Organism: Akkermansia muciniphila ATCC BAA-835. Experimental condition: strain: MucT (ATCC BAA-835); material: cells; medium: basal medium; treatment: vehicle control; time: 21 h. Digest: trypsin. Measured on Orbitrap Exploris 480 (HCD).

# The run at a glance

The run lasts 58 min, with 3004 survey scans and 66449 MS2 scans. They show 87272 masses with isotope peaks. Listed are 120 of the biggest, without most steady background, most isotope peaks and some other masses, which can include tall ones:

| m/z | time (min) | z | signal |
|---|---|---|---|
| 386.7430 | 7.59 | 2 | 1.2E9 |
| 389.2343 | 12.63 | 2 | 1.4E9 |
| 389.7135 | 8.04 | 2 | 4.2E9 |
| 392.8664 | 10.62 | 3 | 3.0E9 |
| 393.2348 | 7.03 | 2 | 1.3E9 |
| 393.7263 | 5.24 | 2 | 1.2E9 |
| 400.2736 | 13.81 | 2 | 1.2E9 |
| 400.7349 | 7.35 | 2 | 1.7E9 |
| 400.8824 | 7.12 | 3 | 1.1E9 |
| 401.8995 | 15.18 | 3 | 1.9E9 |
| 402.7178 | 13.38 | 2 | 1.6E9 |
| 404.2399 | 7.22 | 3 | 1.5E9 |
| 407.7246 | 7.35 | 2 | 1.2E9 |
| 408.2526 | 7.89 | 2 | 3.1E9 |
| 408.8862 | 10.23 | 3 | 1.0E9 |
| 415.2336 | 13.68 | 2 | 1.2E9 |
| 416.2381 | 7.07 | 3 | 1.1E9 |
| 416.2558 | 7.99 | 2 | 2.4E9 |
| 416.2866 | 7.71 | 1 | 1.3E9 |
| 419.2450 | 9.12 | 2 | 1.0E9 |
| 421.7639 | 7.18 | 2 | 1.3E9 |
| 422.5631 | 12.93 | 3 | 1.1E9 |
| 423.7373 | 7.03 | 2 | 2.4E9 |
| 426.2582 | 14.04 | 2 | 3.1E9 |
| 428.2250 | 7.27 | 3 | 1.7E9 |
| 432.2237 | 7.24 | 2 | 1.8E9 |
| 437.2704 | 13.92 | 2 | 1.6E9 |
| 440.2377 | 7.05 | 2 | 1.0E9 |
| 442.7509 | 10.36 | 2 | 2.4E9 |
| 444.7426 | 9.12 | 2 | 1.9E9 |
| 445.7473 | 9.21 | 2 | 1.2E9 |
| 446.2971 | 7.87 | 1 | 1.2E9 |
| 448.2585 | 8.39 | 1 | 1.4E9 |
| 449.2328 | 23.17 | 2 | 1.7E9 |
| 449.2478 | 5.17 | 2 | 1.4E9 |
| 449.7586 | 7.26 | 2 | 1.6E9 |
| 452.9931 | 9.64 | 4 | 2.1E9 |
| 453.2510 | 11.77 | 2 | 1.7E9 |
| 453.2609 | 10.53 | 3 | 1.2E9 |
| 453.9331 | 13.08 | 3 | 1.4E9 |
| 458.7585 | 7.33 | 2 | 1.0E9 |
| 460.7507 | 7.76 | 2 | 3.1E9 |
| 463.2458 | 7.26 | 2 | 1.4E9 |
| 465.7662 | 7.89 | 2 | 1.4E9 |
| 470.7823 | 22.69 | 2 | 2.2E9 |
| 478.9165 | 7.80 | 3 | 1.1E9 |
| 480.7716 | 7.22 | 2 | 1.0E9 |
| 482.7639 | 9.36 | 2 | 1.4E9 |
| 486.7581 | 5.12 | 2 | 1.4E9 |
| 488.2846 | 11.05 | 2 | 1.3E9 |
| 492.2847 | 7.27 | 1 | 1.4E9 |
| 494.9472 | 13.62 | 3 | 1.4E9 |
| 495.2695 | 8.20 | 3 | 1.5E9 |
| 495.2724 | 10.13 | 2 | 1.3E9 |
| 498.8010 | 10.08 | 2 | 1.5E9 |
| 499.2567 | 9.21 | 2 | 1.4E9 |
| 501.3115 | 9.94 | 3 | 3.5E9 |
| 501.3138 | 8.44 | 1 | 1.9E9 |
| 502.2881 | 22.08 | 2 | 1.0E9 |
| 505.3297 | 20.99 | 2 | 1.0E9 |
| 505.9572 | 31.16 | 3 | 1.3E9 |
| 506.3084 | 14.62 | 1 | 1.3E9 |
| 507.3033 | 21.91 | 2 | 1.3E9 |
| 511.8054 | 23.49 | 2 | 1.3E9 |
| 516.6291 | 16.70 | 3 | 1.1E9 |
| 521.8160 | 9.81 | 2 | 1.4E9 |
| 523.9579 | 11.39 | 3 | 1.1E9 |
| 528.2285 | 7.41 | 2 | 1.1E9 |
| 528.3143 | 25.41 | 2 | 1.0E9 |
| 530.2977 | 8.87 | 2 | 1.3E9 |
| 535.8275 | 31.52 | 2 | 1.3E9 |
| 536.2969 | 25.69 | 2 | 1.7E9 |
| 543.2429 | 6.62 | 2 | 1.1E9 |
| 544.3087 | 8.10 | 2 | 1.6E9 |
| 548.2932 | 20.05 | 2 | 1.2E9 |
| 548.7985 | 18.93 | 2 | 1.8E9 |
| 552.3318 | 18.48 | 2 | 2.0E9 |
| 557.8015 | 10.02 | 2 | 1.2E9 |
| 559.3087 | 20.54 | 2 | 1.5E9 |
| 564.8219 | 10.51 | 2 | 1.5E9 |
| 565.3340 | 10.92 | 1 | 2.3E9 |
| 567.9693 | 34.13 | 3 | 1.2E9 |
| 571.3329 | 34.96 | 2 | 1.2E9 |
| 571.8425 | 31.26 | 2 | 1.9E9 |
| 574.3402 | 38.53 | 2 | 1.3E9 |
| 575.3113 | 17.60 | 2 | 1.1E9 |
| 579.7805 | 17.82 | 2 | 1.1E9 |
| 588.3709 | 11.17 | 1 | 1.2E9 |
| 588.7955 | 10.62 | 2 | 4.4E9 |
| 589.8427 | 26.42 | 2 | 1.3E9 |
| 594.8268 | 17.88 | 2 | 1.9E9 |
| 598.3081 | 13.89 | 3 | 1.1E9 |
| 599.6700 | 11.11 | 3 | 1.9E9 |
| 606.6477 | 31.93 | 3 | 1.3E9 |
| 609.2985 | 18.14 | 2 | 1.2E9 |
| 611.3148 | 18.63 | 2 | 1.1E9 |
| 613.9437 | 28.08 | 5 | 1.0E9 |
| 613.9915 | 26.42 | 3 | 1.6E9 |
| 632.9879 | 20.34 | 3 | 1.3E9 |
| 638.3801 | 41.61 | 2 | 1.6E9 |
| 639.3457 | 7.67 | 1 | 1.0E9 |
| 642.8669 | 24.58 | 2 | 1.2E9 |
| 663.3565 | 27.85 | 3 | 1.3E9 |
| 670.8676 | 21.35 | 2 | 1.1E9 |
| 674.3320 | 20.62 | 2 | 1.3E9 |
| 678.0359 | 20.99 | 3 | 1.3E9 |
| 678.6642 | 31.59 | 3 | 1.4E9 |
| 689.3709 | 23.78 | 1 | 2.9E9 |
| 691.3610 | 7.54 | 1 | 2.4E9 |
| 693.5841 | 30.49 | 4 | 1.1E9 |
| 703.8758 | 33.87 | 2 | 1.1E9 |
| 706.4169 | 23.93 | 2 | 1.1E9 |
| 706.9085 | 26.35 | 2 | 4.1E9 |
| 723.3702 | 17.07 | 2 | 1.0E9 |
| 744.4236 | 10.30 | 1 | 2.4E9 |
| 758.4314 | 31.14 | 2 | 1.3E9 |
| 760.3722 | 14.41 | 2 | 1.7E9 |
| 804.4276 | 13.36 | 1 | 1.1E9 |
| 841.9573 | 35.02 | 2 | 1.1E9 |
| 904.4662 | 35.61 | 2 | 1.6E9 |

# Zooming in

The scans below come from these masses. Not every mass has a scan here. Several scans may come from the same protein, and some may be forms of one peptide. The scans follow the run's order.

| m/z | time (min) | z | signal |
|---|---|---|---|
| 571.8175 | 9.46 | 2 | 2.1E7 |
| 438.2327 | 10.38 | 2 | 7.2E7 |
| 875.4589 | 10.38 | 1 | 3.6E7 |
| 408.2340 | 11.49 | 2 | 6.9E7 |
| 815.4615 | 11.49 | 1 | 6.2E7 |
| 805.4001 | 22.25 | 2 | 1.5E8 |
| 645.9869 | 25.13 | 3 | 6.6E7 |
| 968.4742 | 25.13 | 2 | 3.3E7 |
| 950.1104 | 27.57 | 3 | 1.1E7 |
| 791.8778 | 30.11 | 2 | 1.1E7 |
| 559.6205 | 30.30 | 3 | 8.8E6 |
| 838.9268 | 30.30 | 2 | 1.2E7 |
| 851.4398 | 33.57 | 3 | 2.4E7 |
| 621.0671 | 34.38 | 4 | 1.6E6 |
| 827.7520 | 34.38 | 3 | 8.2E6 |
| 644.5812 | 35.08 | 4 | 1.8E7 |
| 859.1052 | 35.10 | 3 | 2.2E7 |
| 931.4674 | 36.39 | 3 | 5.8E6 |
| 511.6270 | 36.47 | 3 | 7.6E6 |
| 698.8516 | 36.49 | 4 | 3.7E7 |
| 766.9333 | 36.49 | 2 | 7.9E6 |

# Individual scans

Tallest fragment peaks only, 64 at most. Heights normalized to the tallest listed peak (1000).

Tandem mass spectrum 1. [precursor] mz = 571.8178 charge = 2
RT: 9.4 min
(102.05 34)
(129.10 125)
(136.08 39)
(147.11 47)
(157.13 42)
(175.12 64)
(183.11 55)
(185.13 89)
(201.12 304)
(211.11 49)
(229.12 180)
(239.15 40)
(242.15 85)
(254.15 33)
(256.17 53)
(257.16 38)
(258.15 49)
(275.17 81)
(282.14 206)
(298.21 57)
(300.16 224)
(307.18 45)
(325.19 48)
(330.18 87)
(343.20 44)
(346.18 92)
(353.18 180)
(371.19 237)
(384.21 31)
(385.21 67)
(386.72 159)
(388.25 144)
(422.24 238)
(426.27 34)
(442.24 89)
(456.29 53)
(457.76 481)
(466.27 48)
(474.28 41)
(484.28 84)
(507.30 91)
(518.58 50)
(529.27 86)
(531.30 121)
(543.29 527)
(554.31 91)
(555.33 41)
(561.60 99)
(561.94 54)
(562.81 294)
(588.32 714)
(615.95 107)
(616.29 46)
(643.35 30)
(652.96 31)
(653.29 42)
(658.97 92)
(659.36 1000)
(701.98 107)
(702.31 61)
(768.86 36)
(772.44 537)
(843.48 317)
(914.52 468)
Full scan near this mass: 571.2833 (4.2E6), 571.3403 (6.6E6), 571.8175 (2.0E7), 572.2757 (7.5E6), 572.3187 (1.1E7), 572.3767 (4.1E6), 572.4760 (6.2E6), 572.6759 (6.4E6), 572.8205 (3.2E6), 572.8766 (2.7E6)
Call: EVAALAGGKGGGR
Confidence in the match: very strong
Assigned peaks: y8 at 659.36 | y7 at 588.32 | y9 at 772.44 | y11++ at 457.76 | y11 at 914.52 | y10 at 843.48 | a2 at 201.12 | p-H2O++ at 562.81 | y10++ at 422.24 | b4 at 371.19 | b3 at 300.16 | b3-H2O at 282.14 | b2 at 229.12 | b4-H2O at 353.18 | y9++ at 386.72 | y6 at 531.30 | y4 at 346.18 | y12++ at 507.30 | AL internal at 185.13 | y8++ at 330.18 | VAA internal at 242.15 | b5 at 484.28 | y1 at 175.12 | AAL internal at 256.17 | b2-H2O at 211.11 | b5-H2O at 466.27 | AL-CO internal at 157.13 | y5 at 474.28 | a1 at 102.05

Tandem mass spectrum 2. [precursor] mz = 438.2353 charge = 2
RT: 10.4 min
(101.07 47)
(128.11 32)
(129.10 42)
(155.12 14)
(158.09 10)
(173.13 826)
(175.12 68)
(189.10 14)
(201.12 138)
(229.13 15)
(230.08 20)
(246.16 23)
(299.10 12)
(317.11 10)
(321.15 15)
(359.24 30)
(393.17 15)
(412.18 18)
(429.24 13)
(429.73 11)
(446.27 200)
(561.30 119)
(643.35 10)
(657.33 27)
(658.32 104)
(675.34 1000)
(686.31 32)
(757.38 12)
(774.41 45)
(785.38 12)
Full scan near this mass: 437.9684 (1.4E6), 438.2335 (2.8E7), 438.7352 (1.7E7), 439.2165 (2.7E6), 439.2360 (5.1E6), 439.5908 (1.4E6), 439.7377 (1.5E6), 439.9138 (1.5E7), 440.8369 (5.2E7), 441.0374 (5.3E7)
Call: TVNDSLAR
Confidence in the match: very strong
Assigned peaks: y6 at 675.34 | a2 at 173.13 | y4 at 446.27 | b2 at 201.12 | y5 at 561.30 | y6-NH3 at 658.32 | y1 at 175.12 | y7 at 774.41 | y3 at 359.24 | y6-H2O at 657.33 | y2 at 246.16 | ND internal at 230.08 | b4-H2O at 412.18 | y2-NH3 at 229.13 | y4-NH3 at 429.24 | NDS-H2O internal at 299.10 | y7-NH3 at 757.38 | NDS internal at 317.11 | y1-NH3 at 158.09

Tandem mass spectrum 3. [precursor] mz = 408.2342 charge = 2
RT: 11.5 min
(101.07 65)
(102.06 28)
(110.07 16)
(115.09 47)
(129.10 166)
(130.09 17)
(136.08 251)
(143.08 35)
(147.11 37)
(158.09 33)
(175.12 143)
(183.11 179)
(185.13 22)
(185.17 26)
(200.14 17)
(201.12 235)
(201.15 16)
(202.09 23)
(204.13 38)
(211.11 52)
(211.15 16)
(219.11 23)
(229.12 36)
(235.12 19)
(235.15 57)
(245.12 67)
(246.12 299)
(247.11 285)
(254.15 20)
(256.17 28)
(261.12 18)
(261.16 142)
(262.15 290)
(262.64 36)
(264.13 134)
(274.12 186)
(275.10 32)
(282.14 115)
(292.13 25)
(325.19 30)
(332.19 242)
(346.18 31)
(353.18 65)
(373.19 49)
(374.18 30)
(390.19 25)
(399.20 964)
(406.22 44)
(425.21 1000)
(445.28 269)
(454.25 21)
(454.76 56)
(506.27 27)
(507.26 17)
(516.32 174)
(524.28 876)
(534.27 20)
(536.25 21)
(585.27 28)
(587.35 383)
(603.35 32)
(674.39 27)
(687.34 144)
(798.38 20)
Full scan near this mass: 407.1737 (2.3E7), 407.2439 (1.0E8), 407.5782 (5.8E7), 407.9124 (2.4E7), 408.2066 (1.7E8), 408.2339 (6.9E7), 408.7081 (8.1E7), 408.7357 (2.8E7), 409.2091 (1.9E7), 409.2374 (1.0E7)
Relative to scan 1, this peptide measures about 327.17 Da lighter. Shared peaks include scan 1's b2. Moved by the same mass: scan 1's y5 to 147.11 (y1 here), y6 to 204.13 (y2 here), y7 to 261.16 (y3 here), y8 to 332.19 (y4 here), y9 to 445.28 (y5 here).
Call: EVAALAGGK
Confidence in the match: very strong
Assigned peaks: y7 at 587.35 | y5 at 445.28 | y4 at 332.19 | a2 at 201.12 | y6 at 516.32 | y1-H2O at 129.10 | y3 at 261.16 | b3-H2O at 282.14 | b4-H2O at 353.18 | b2-H2O at 211.11 | y2 at 204.13 | y1 at 147.11 | b2 at 229.12 | AAL internal at 256.17 | a1 at 102.06 | y1-NH3 at 130.09

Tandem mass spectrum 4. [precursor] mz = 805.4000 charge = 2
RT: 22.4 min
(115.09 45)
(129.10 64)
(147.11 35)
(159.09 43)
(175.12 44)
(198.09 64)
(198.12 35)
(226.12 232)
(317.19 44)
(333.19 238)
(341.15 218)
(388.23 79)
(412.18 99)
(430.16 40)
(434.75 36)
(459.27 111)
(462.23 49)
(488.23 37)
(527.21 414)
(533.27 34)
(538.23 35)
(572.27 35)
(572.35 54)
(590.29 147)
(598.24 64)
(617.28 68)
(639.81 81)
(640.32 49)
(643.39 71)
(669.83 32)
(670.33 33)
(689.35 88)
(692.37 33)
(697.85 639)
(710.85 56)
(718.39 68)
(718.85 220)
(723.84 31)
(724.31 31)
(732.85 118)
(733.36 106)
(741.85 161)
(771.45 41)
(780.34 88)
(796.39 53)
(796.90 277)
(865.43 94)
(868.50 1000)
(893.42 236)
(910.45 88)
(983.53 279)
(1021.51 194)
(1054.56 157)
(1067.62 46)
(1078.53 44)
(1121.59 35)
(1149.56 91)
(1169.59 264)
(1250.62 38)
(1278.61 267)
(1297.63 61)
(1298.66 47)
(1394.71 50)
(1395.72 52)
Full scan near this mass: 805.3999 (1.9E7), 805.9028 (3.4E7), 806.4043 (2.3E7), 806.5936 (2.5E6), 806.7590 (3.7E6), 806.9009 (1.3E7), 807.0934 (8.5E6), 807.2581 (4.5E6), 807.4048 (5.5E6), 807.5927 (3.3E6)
Call: GSAPQDADPQALAAAAR
Confidence in the match: very strong
Assigned peaks: y9 at 868.50 | y14++ at 697.85 | PQDAD internal at 527.21 | y10 at 983.53 | p-NH3++ at 796.90 | y12 at 1169.59 | PQ internal at 226.12 | PQD internal at 341.15 | y11 at 1054.56 | y5 at 459.27 | APQD internal at 412.18 | y14-NH3++ at 689.35 | y4 at 388.23 | y7 at 643.39 | b3-H2O at 198.09 | y6 at 572.35 | p-H2O++ at 796.39 | y14 isotope at 1395.72 | y14 at 1394.71 | y13-H2O++ at 640.32 | y1 at 175.12 | y3 at 317.19 | y8 at 771.45 | QDAD internal at 430.16 | y9++ at 434.75 | PQ-CO internal at 198.12 | b6-H2O at 538.23

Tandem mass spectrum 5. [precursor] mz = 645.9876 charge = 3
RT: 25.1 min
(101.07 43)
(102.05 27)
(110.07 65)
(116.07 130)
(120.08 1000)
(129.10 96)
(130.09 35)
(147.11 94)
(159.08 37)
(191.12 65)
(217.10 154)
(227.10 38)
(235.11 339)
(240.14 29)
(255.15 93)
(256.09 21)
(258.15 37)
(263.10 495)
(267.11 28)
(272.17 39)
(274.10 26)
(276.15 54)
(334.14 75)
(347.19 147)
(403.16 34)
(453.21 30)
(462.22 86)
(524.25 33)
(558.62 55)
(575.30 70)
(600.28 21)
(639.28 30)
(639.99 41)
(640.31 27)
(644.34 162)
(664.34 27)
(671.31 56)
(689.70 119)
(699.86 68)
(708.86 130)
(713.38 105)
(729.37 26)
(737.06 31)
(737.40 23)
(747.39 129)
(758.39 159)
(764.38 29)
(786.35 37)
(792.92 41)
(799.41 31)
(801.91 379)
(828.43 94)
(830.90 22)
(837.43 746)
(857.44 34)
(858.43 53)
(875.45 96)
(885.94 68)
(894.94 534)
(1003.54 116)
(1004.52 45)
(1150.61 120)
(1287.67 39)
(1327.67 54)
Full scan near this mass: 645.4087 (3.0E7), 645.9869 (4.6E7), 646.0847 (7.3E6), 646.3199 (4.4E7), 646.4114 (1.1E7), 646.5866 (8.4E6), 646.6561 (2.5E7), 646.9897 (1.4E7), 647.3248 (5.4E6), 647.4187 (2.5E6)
Call: FDASVEHFKQTALDAEK
Confidence in the match: very strong
Assigned peaks: F immonium at 120.08 | y15++ at 837.43 | y16++ at 894.94 | b2 at 263.10 | y14++ at 801.91 | a2 at 235.11 | y11++ at 644.34 | y13++ at 758.39 | y3 at 347.19 | y12++ at 708.86 | y7 at 747.39 | y10 at 1150.61 | y9 at 1003.54 | y1-H2O at 129.10 | y8 at 875.45 | y15-H2O++ at 828.43 | y1 at 147.11 | y4 at 462.22 | b3 at 334.14 | y5 at 575.30 | y12-H2O++ at 699.86 | y16-H2O++ at 885.94 | H immonium at 110.07 | y15+++ at 558.62 | y2 at 276.15 | y8-NH3 at 858.43 | Q immonium at 101.07 | p-H2O+++ at 639.99 | y11 at 1287.67 | b7 at 786.35 | AS internal at 159.08 | y2-H2O at 258.15 | y1-NH3 at 130.09 | b4-H2O at 403.16 | y8-H2O at 857.44 | SVEH internal at 453.21 | EH internal at 267.11 | p-NH3+++ at 640.31 | E immonium at 102.05 | DAS internal at 274.10 | b15++ at 830.90 | DAS-H2O internal at 256.09

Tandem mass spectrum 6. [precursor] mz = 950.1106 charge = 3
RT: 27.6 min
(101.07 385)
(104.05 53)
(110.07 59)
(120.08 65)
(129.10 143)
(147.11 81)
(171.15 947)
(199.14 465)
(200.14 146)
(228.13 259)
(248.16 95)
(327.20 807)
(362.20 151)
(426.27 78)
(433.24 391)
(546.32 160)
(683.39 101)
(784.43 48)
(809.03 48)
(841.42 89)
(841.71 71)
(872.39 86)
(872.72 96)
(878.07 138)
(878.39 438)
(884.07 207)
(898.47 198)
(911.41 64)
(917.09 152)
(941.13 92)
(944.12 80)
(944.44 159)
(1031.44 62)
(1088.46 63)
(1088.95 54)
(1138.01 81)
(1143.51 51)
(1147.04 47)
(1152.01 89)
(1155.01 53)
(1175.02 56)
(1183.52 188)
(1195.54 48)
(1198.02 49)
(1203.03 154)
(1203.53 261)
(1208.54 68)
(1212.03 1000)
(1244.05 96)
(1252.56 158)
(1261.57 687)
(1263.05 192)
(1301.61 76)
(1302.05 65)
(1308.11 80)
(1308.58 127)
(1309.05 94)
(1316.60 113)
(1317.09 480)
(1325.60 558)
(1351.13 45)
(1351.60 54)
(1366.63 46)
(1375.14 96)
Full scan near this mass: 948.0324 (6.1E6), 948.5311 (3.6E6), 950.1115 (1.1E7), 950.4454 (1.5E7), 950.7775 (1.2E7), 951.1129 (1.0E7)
Call: VVQVGGCRDGLDGVS(-18.01)M(+15.99)EFCGGTHIANTK
Confidence in the match: very weak
Could also be: VVQVGGCRDGLDGVSM(+15.99)E(-18.01)FCGGTHIANTK (very weak); VVQVGGCRDGLD(-18.01)GVSM(+15.99)EFCGGTHIANTK (very weak); VVQVGGCRD(-18.01)GLDGVSM(+15.99)EFCGGTHIANTK (very weak)
Assigned peaks (best match): y24++ at 1212.03 | a2 at 171.15 | b3 at 327.20 | y25++ at 1261.57 | y26++ at 1325.60 | y26-NH3++ at 1317.09 | b2 at 199.14 | y4 at 433.24 | Q immonium at 101.07 | y24-NH3++ at 1203.53 | VQ internal at 228.13 | y26+++ at 884.07 | y9 at 898.47 | y23++ at 1183.52 | y5 at 546.32 | p-NH3+++ at 944.44 | y25-H2O++ at 1252.56 | y24-H2O++ at 1203.03 | y27+++ at 917.09 | y3 at 362.20 | VQ-CO internal at 200.14 | y1-H2O at 129.10 | y26-H2O++ at 1316.60 | y6 at 683.39 | b25++ at 1244.05 | y27++ at 1375.14 | y2 at 248.16 | b23++ at 1152.01 | y1 at 147.11 | p-H2O+++ at 944.12 | b4 at 426.27 | b24++ at 1208.54 | F immonium at 120.08 | H immonium at 110.07 | y23-NH3++ at 1175.02 | b27++ at 1351.60 | y22++ at 1155.01 | M immonium at 104.05 | y7 at 784.43 | y27-NH3++ at 1366.63

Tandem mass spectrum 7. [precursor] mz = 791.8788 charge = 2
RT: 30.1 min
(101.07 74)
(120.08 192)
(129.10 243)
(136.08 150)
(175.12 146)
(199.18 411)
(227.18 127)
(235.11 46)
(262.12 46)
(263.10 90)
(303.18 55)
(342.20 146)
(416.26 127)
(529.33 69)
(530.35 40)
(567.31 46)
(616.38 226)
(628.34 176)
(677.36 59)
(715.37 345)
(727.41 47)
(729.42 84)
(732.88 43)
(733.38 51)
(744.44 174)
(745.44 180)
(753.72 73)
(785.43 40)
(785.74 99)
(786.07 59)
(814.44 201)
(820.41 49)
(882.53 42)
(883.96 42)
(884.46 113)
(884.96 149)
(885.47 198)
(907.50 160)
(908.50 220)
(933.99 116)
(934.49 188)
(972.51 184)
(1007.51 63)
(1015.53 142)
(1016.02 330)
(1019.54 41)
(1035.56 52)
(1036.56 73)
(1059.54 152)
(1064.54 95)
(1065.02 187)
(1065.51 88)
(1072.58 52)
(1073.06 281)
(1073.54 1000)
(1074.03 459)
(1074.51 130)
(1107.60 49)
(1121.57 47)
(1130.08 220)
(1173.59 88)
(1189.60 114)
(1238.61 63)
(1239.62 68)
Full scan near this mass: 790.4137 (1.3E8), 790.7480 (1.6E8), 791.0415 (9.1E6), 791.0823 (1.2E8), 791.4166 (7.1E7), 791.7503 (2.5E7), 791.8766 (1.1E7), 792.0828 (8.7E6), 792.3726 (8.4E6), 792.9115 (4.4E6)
Call: FDFNSSAVSPDQLR
Confidence in the match: very strong
Assigned peaks: y6 at 715.37 | y7 at 814.44 | y8 at 885.47 | F immonium at 120.08 | y9 at 972.51 | y5 at 628.34 | y10 at 1059.54 | y1 at 175.12 | y3 at 416.26 | b2 at 263.10 | y11 at 1173.59 | Q immonium at 101.07 | a2 at 235.11
Likely also present: LLDYVKREDMAQYQSLIQR (3+), giving b2 at 227.18 | y2 at 303.18 | b3 at 342.20 | y5 at 616.38 | y6 at 744.44 | y7 at 907.50 | y8 at 1035.56

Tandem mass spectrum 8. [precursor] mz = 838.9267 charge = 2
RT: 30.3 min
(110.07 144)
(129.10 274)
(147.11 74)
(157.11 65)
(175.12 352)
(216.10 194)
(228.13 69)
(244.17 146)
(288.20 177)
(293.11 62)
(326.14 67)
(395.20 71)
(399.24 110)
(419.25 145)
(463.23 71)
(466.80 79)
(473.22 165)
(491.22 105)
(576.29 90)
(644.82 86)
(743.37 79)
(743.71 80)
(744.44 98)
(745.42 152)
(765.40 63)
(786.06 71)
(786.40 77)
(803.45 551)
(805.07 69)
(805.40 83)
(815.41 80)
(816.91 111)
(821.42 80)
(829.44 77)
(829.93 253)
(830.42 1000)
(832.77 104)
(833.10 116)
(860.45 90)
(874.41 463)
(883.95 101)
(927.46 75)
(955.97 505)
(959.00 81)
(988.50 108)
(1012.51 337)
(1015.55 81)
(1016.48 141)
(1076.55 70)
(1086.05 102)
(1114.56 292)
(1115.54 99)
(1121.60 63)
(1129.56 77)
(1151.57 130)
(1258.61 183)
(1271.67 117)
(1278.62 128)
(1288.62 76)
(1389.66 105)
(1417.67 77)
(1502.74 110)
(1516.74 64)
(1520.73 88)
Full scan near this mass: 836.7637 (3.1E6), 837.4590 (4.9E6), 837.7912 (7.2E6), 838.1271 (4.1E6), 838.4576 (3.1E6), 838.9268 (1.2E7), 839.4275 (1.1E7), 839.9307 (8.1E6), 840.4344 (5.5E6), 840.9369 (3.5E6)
Call: RIEAMTGDAALEMIR
Confidence in the match: very strong
Assigned peaks: p-NH3++ at 830.42 | y7 at 803.45 | b8 at 874.41 | y1 at 175.12 | p-H2O++ at 829.93 | b12 at 1258.61 | y2 at 288.20 | b9++ at 473.22 | y3 at 419.25 | b10 at 1016.48 | y12 at 1278.62 | b14 at 1502.74 | b3 at 399.24 | b13 at 1389.66 | y14 at 1520.73 | b14-NH3++ at 743.37 | b11 at 1129.56 | y10 at 1076.55 | y1-H2O at 157.11

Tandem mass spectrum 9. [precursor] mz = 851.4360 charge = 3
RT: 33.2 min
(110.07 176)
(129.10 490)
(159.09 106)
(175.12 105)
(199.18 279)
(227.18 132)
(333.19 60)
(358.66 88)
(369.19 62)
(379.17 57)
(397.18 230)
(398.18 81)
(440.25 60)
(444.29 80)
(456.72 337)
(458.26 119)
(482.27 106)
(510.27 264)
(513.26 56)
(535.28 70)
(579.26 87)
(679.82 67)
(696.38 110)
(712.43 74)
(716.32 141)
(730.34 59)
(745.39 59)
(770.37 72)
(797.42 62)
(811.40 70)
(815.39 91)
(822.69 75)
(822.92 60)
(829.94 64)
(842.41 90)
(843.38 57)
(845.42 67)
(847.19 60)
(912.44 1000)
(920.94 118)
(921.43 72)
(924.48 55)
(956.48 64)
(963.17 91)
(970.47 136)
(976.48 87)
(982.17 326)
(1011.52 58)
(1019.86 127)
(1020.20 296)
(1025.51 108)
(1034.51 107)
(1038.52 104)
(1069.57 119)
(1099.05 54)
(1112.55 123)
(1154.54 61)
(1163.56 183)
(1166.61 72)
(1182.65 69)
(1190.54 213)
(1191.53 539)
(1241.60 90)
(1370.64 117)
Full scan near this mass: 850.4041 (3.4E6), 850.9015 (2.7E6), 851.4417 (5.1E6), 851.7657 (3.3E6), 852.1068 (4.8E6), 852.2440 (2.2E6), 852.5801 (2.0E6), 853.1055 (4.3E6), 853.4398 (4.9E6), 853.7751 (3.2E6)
Call: LIEEKVNGWIEESLPVHC(+71.04)TER
Confidence in the match: moderate
Assigned peaks: y7 at 912.44 | y7++ at 456.72 | a2 at 199.18 | y19++ at 1163.56 | H immonium at 110.07 | y5 at 716.32 | y16++ at 970.47 | b2 at 227.18 | y9 at 1112.55 | b9 at 1069.57 | y15++ at 920.94 | y11 at 1370.64 | y8 at 1025.51 | y17++ at 1034.51 | W immonium at 159.09 | y1 at 175.12 | y6 at 815.39 | y10 at 1241.60 | y5++ at 358.66 | y4 at 579.26 | b6 at 712.43 | b9++ at 535.28 | b10 at 1182.65 | p-H2O+++ at 845.42 | y19-H2O++ at 1154.54 | y8++ at 513.26 | y18++ at 1099.05

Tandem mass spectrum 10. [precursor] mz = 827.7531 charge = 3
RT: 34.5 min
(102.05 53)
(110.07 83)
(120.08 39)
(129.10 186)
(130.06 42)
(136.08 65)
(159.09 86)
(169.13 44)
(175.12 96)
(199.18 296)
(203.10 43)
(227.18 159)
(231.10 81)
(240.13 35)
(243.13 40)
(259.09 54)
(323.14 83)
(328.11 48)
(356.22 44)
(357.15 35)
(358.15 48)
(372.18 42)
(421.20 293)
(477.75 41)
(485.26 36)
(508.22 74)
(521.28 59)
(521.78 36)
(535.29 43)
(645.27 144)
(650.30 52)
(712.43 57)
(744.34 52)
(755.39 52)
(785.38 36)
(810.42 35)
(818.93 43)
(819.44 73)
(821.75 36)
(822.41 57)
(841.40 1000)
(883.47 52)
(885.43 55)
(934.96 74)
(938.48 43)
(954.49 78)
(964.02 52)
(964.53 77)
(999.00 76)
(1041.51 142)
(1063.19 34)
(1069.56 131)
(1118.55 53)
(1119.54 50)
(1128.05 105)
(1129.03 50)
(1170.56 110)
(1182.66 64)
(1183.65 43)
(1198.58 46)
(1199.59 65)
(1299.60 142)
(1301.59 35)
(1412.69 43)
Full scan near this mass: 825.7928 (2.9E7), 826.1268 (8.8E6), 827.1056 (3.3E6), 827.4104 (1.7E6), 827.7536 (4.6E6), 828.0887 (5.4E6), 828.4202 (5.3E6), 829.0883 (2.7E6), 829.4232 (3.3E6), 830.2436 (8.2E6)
Call: LIEEKVNGWIEESLPVHCTER
Confidence in the match: very strong
Assigned peaks: y7 at 841.40 | a2 at 199.18 | y7++ at 421.20 | b2 at 227.18 | y5 at 645.27 | y9 at 1041.51 | y11 at 1299.60 | b9 at 1069.56 | y10 at 1170.56 | y19++ at 1128.05 | y1 at 175.12 | W immonium at 159.09 | H immonium at 110.07 | y5++ at 323.14 | TE internal at 231.10 | y8 at 954.49 | y17++ at 999.00 | y4 at 508.22 | y16++ at 934.96 | b10 at 1182.66 | b6 at 712.43 | y15++ at 885.43 | EE internal at 259.09 | E immonium at 102.05 | b13-H2O++ at 755.39 | y11++ at 650.30 | y6 at 744.34 | y19-NH3++ at 1119.54 | NGW internal at 358.15 | b3 at 356.22 | y12 at 1412.69 | TE-CO internal at 203.10 | b9++ at 535.29 | IEE internal at 372.18 | y8++ at 477.75 | IE internal at 243.13 | b4 at 485.26 | p-H2O+++ at 821.75

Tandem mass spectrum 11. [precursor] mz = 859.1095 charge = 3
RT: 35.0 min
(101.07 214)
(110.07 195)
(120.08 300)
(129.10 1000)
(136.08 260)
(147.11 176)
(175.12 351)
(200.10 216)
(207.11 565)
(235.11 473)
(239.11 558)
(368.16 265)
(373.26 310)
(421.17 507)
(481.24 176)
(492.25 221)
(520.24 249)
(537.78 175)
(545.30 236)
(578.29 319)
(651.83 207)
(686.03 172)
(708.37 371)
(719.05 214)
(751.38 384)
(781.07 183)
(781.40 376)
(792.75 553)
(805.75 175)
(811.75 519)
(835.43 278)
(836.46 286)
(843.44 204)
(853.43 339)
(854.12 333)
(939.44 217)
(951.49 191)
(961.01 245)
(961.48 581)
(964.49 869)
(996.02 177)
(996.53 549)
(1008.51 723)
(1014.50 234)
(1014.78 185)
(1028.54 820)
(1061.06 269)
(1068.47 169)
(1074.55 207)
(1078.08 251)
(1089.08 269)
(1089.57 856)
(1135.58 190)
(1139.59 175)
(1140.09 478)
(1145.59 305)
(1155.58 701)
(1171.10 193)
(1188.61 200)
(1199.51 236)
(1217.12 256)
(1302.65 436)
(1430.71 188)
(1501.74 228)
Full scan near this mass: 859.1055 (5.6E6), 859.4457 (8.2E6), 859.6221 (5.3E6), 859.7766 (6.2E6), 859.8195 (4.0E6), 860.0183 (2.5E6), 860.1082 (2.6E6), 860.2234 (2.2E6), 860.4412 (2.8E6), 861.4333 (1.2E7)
Call: AYADVKGNAAIAQFFGDKYGDVVR
Confidence in the match: strong
Assigned peaks: y18++ at 964.49 | y19++ at 1028.54 | y9 at 1008.51 | y10 at 1155.58 | b10 at 961.48 | a2 at 207.11 | b4 at 421.17 | b2 at 235.11 | y11 at 1302.65 | y13++ at 751.38 | y22+++ isotope at 781.40 | y6 at 708.37 | y1 at 175.12 | p-NH3+++ at 853.43 | y10++ at 578.29 | y3 at 373.26 | b12 at 1145.59 | F immonium at 120.08 | y7 at 836.46 | y23+++ at 835.43 | Y immonium at 136.08 | y20++ at 1078.08 | b5 at 520.24 | y5 at 545.30 | y13 at 1501.74 | a5 at 492.25 | AQ internal at 200.10 | Q immonium at 101.07 | b11 at 1074.55 | y11++ at 651.83 | y15++ at 843.44 | y22++ at 1171.10 | y8 at 951.49 | y21++ at 1135.58 | y12 at 1430.71 | y22+++ at 781.07 | b10++ at 481.24 | b11++ at 537.78

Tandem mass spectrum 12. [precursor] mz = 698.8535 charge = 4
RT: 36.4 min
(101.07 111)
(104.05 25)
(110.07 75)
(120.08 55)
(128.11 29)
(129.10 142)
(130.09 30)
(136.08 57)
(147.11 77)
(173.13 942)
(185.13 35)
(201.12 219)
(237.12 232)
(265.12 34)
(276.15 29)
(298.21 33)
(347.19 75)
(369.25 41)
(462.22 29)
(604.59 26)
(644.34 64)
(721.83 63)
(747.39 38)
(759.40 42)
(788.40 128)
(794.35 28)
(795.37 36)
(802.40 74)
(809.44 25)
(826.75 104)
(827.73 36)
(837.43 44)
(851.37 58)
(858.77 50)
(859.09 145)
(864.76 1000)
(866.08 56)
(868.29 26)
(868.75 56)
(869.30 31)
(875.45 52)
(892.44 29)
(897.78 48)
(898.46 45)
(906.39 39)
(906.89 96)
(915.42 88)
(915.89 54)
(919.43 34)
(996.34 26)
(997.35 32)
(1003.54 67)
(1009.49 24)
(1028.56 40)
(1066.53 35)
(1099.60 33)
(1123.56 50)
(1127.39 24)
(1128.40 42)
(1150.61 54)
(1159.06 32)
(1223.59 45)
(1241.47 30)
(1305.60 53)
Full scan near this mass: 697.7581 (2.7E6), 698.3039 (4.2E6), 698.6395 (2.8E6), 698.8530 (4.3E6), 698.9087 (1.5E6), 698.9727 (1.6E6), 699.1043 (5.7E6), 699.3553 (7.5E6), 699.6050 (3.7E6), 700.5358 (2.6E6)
Relative to scan 5, the neutral mass is about 856.44 Da heavier. The peaks in common include scan 5's y3, y4, y7, y8, y9, y10, y11++ and y15++.
Call: TVNDSLARFDASVEHFKQTALDAEK
Confidence in the match: very strong
Assigned peaks: y23+++ at 864.76 | a2 at 173.13 | b2 at 201.12 | y1-H2O at 129.10 | y21+++ at 788.40 | Q immonium at 101.07 | y22+++ at 826.75 | y1 at 147.11 | y3 at 347.19 | H immonium at 110.07 | y9 at 1003.54 | y11++ at 644.34 | F immonium at 120.08 | y10 at 1150.61 | y8 at 875.45 | y24+++ at 897.78 | y15++ at 837.43 | y20+++ at 759.40 | y7 at 747.39 | LA internal at 185.13 | y1-NH3 at 130.09 | y4 at 462.22 | y2 at 276.15

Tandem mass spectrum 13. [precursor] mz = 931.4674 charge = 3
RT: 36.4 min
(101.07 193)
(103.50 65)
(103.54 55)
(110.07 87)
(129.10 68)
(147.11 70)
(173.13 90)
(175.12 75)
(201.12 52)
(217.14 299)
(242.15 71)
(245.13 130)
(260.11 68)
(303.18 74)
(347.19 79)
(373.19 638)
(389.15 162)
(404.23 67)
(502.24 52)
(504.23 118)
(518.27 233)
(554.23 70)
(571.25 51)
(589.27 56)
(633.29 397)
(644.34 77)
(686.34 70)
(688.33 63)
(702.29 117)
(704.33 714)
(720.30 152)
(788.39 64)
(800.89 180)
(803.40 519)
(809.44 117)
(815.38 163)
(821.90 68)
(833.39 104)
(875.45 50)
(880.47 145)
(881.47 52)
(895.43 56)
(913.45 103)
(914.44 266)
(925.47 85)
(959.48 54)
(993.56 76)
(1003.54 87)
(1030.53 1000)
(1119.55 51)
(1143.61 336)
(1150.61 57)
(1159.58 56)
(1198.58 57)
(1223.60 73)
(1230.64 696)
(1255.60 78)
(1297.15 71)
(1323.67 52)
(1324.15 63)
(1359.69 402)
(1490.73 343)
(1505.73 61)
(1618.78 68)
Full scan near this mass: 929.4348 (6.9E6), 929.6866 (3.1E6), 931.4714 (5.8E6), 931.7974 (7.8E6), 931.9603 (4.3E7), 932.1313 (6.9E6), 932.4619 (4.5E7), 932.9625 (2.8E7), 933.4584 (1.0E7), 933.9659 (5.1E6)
Same neutral mass as scan 12, in a different charge state and at about the same time. Recurring here: scan 12's b2, y1, y3, y8, y9, y10 and y11++.
Call: TVNDSLARFDASVEHFKQTALDAEK
Confidence in the match: strong
Assigned peaks: Q immonium at 101.07 | a2 at 173.13 | H immonium at 110.07 | y9 at 1003.54 | p-H2O+++ at 925.47 | y3 at 347.19 | y11++ at 644.34 | b22++ at 1223.60 | y1 at 147.11 | b15++ at 821.90 | y1-H2O at 129.10 | b14 at 1505.73 | y10 at 1150.61 | b16++ at 895.43 | b17++ at 959.48 | b2 at 201.12 | b10 at 1119.55 | y8 at 875.45
Likely also present: MIQMESLVQVADNTGAR (2+), giving y1 at 175.12 | b2 at 245.13 | y3 at 303.18 | b3 at 373.19 | y4 at 404.23 | b4 at 504.23 | y5 at 518.27 | y7 at 704.33 | b6 at 720.30 | y8 at 803.40 | b7 at 833.39 | y10 at 1030.53 | y11 at 1143.61 | y12 at 1230.64 | y13 at 1359.69 | y14 at 1490.73 | y15 at 1618.78

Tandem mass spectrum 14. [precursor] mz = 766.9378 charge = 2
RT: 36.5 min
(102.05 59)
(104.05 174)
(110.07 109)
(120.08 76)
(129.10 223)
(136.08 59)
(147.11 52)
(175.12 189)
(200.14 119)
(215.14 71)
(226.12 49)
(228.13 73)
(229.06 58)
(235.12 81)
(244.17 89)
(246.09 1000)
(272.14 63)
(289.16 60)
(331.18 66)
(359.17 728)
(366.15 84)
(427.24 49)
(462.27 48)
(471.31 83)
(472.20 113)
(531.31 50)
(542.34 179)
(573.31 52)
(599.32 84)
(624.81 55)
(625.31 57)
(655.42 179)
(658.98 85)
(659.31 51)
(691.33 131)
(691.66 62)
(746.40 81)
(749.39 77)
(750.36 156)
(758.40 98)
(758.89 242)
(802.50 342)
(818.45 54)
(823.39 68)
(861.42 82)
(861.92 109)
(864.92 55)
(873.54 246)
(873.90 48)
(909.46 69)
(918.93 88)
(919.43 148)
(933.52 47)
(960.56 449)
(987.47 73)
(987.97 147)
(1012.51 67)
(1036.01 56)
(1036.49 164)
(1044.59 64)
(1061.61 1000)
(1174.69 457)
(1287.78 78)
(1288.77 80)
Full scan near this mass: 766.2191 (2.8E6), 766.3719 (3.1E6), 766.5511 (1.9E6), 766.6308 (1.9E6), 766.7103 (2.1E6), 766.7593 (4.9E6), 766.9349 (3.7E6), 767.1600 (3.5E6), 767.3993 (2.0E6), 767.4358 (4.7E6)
Call: MNIITSAFLAARPK
Confidence in the match: very strong
Assigned peaks: b2 at 246.09 | y10 at 1061.61 | b3 at 359.17 | y11 at 1174.69 | y9 at 960.56 | y7 at 802.50 | y1-H2O at 129.10 | y6 at 655.42 | y5 at 542.34 | M immonium at 104.05 | NI-CO internal at 200.14 | y2 at 244.17 | y4 at 471.31 | b8-NH3 at 861.42 | y12 isotope at 1288.77 | y12 at 1287.78 | F immonium at 120.08 | NI internal at 228.13 | IT internal at 215.14 | a3 at 331.18 | y10-NH3 at 1044.59 | b2-NH3 at 229.06 | y1 at 147.11 | b5 at 573.31 | y10++ at 531.31

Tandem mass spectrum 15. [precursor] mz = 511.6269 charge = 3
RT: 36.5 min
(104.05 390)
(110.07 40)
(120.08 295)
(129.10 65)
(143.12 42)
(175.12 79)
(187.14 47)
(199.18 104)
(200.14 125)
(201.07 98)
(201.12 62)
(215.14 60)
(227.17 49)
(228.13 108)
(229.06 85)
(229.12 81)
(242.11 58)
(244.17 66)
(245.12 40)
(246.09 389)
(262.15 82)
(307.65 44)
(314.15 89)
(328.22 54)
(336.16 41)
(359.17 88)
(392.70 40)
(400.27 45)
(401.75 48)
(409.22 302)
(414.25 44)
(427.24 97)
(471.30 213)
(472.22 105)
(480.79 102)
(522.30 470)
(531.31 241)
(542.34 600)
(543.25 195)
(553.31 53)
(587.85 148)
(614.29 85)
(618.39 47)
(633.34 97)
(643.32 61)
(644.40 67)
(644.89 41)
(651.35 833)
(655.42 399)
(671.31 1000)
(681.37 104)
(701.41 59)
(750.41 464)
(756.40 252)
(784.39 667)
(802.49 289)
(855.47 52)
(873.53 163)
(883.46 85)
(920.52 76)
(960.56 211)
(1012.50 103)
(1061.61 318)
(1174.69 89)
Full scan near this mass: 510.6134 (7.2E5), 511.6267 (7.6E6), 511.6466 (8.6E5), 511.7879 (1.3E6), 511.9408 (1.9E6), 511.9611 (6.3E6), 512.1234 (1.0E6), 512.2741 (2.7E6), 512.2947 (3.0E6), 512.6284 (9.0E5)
Same neutral mass as scan 14, in a different charge state and at about the same time. Shared peaks include scan 14's y4, y5, y6, y7, y9, y10, y10++ and y11.
Call: MNIITSAFLAARPK
Confidence in the match: very strong
Assigned peaks: y5 at 542.34 | y10-H2O++ at 522.30 | y6 at 655.42 | M immonium at 104.05 | b2 at 246.09 | y10 at 1061.61 | F immonium at 120.08 | y7 at 802.49 | y10++ at 531.31 | y4 at 471.30 | y9 at 960.56 | y8 at 873.53 | y11++ at 587.85 | NI-CO internal at 200.14 | NI internal at 228.13 | II-CO internal at 199.18 | y9++ at 480.79 | y11 at 1174.69 | b3 at 359.17 | b2-NH3 at 229.06 | y2 at 244.17 | y1-H2O at 129.10 | b6-NH3 at 643.32 | IT internal at 215.14 | y13++ at 701.41 | y6++ at 328.22 | II internal at 227.17 | y7++ at 401.75 | IT-CO internal at 187.14 | y3 at 400.27
Likely also present: RAEDAAGLVELFSR (3+), giving y1 at 175.12 | y2 at 262.15 | y3 at 409.22 | b4 at 472.22 | b5 at 543.25 | b6 at 614.29 | y5 at 651.35 | b7 at 671.31 | y6 at 750.41 | b8 at 784.39 | b9 at 883.46 | y8 at 920.52 | b10 at 1012.50

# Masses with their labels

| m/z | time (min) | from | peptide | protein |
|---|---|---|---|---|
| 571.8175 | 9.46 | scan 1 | EVAALAGGKGGGR | alaS |
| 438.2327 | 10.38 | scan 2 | TVNDSLAR | alaS |
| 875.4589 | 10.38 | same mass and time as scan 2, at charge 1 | TVNDSLAR | alaS |
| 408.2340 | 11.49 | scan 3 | EVAALAGGK | alaS |
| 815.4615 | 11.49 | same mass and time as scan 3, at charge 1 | EVAALAGGK | alaS |
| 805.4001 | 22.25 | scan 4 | GSAPQDADPQALAAAAR | alaS |
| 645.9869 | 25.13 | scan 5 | FDASVEHFKQTALDAEK | alaS |
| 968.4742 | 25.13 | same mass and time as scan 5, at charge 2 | FDASVEHFKQTALDAEK | alaS |
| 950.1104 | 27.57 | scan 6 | VVQVGGCRDGLDGVS(-18.01)M(+15.99)EFCGGTHIANTK (site uncertain) | alaS |
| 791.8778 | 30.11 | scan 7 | FDFNSSAVSPDQLR | alaS |
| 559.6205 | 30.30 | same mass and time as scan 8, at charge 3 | RIEAMTGDAALEMIR | alaS |
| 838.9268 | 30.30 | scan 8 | RIEAMTGDAALEMIR | alaS |
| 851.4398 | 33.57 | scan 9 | LIEEKVNGWIEESLPVHC(+71.04)TER (uncertain) | alaS, if the peptide is right |
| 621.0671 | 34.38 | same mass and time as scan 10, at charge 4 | LIEEKVNGWIEESLPVHCTER | alaS |
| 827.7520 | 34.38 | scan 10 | LIEEKVNGWIEESLPVHCTER | alaS |
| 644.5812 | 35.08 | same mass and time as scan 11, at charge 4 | AYADVKGNAAIAQFFGDKYGDVVR | alaS |
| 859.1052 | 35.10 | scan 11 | AYADVKGNAAIAQFFGDKYGDVVR | alaS |
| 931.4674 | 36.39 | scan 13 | TVNDSLARFDASVEHFKQTALDAEK | alaS |
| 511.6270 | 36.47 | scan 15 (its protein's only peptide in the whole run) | MNIITSAFLAARPK | menA (rests on one peptide) |
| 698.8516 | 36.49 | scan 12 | TVNDSLARFDASVEHFKQTALDAEK | alaS |
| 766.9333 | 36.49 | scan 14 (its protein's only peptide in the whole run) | MNIITSAFLAARPK | menA (rests on one peptide) |

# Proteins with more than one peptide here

- Scans 1, 2, 3, 4, 5, 6, 7, 8, 10, 11, 12 and 13: 11 peptides of Alanine--tRNA ligase (alaS, B2UKT4). These scans cover residues 618-704, 723-737, 790-814, 903-915 and 921-937 of its 942 residues. Scan 9 may belong here too.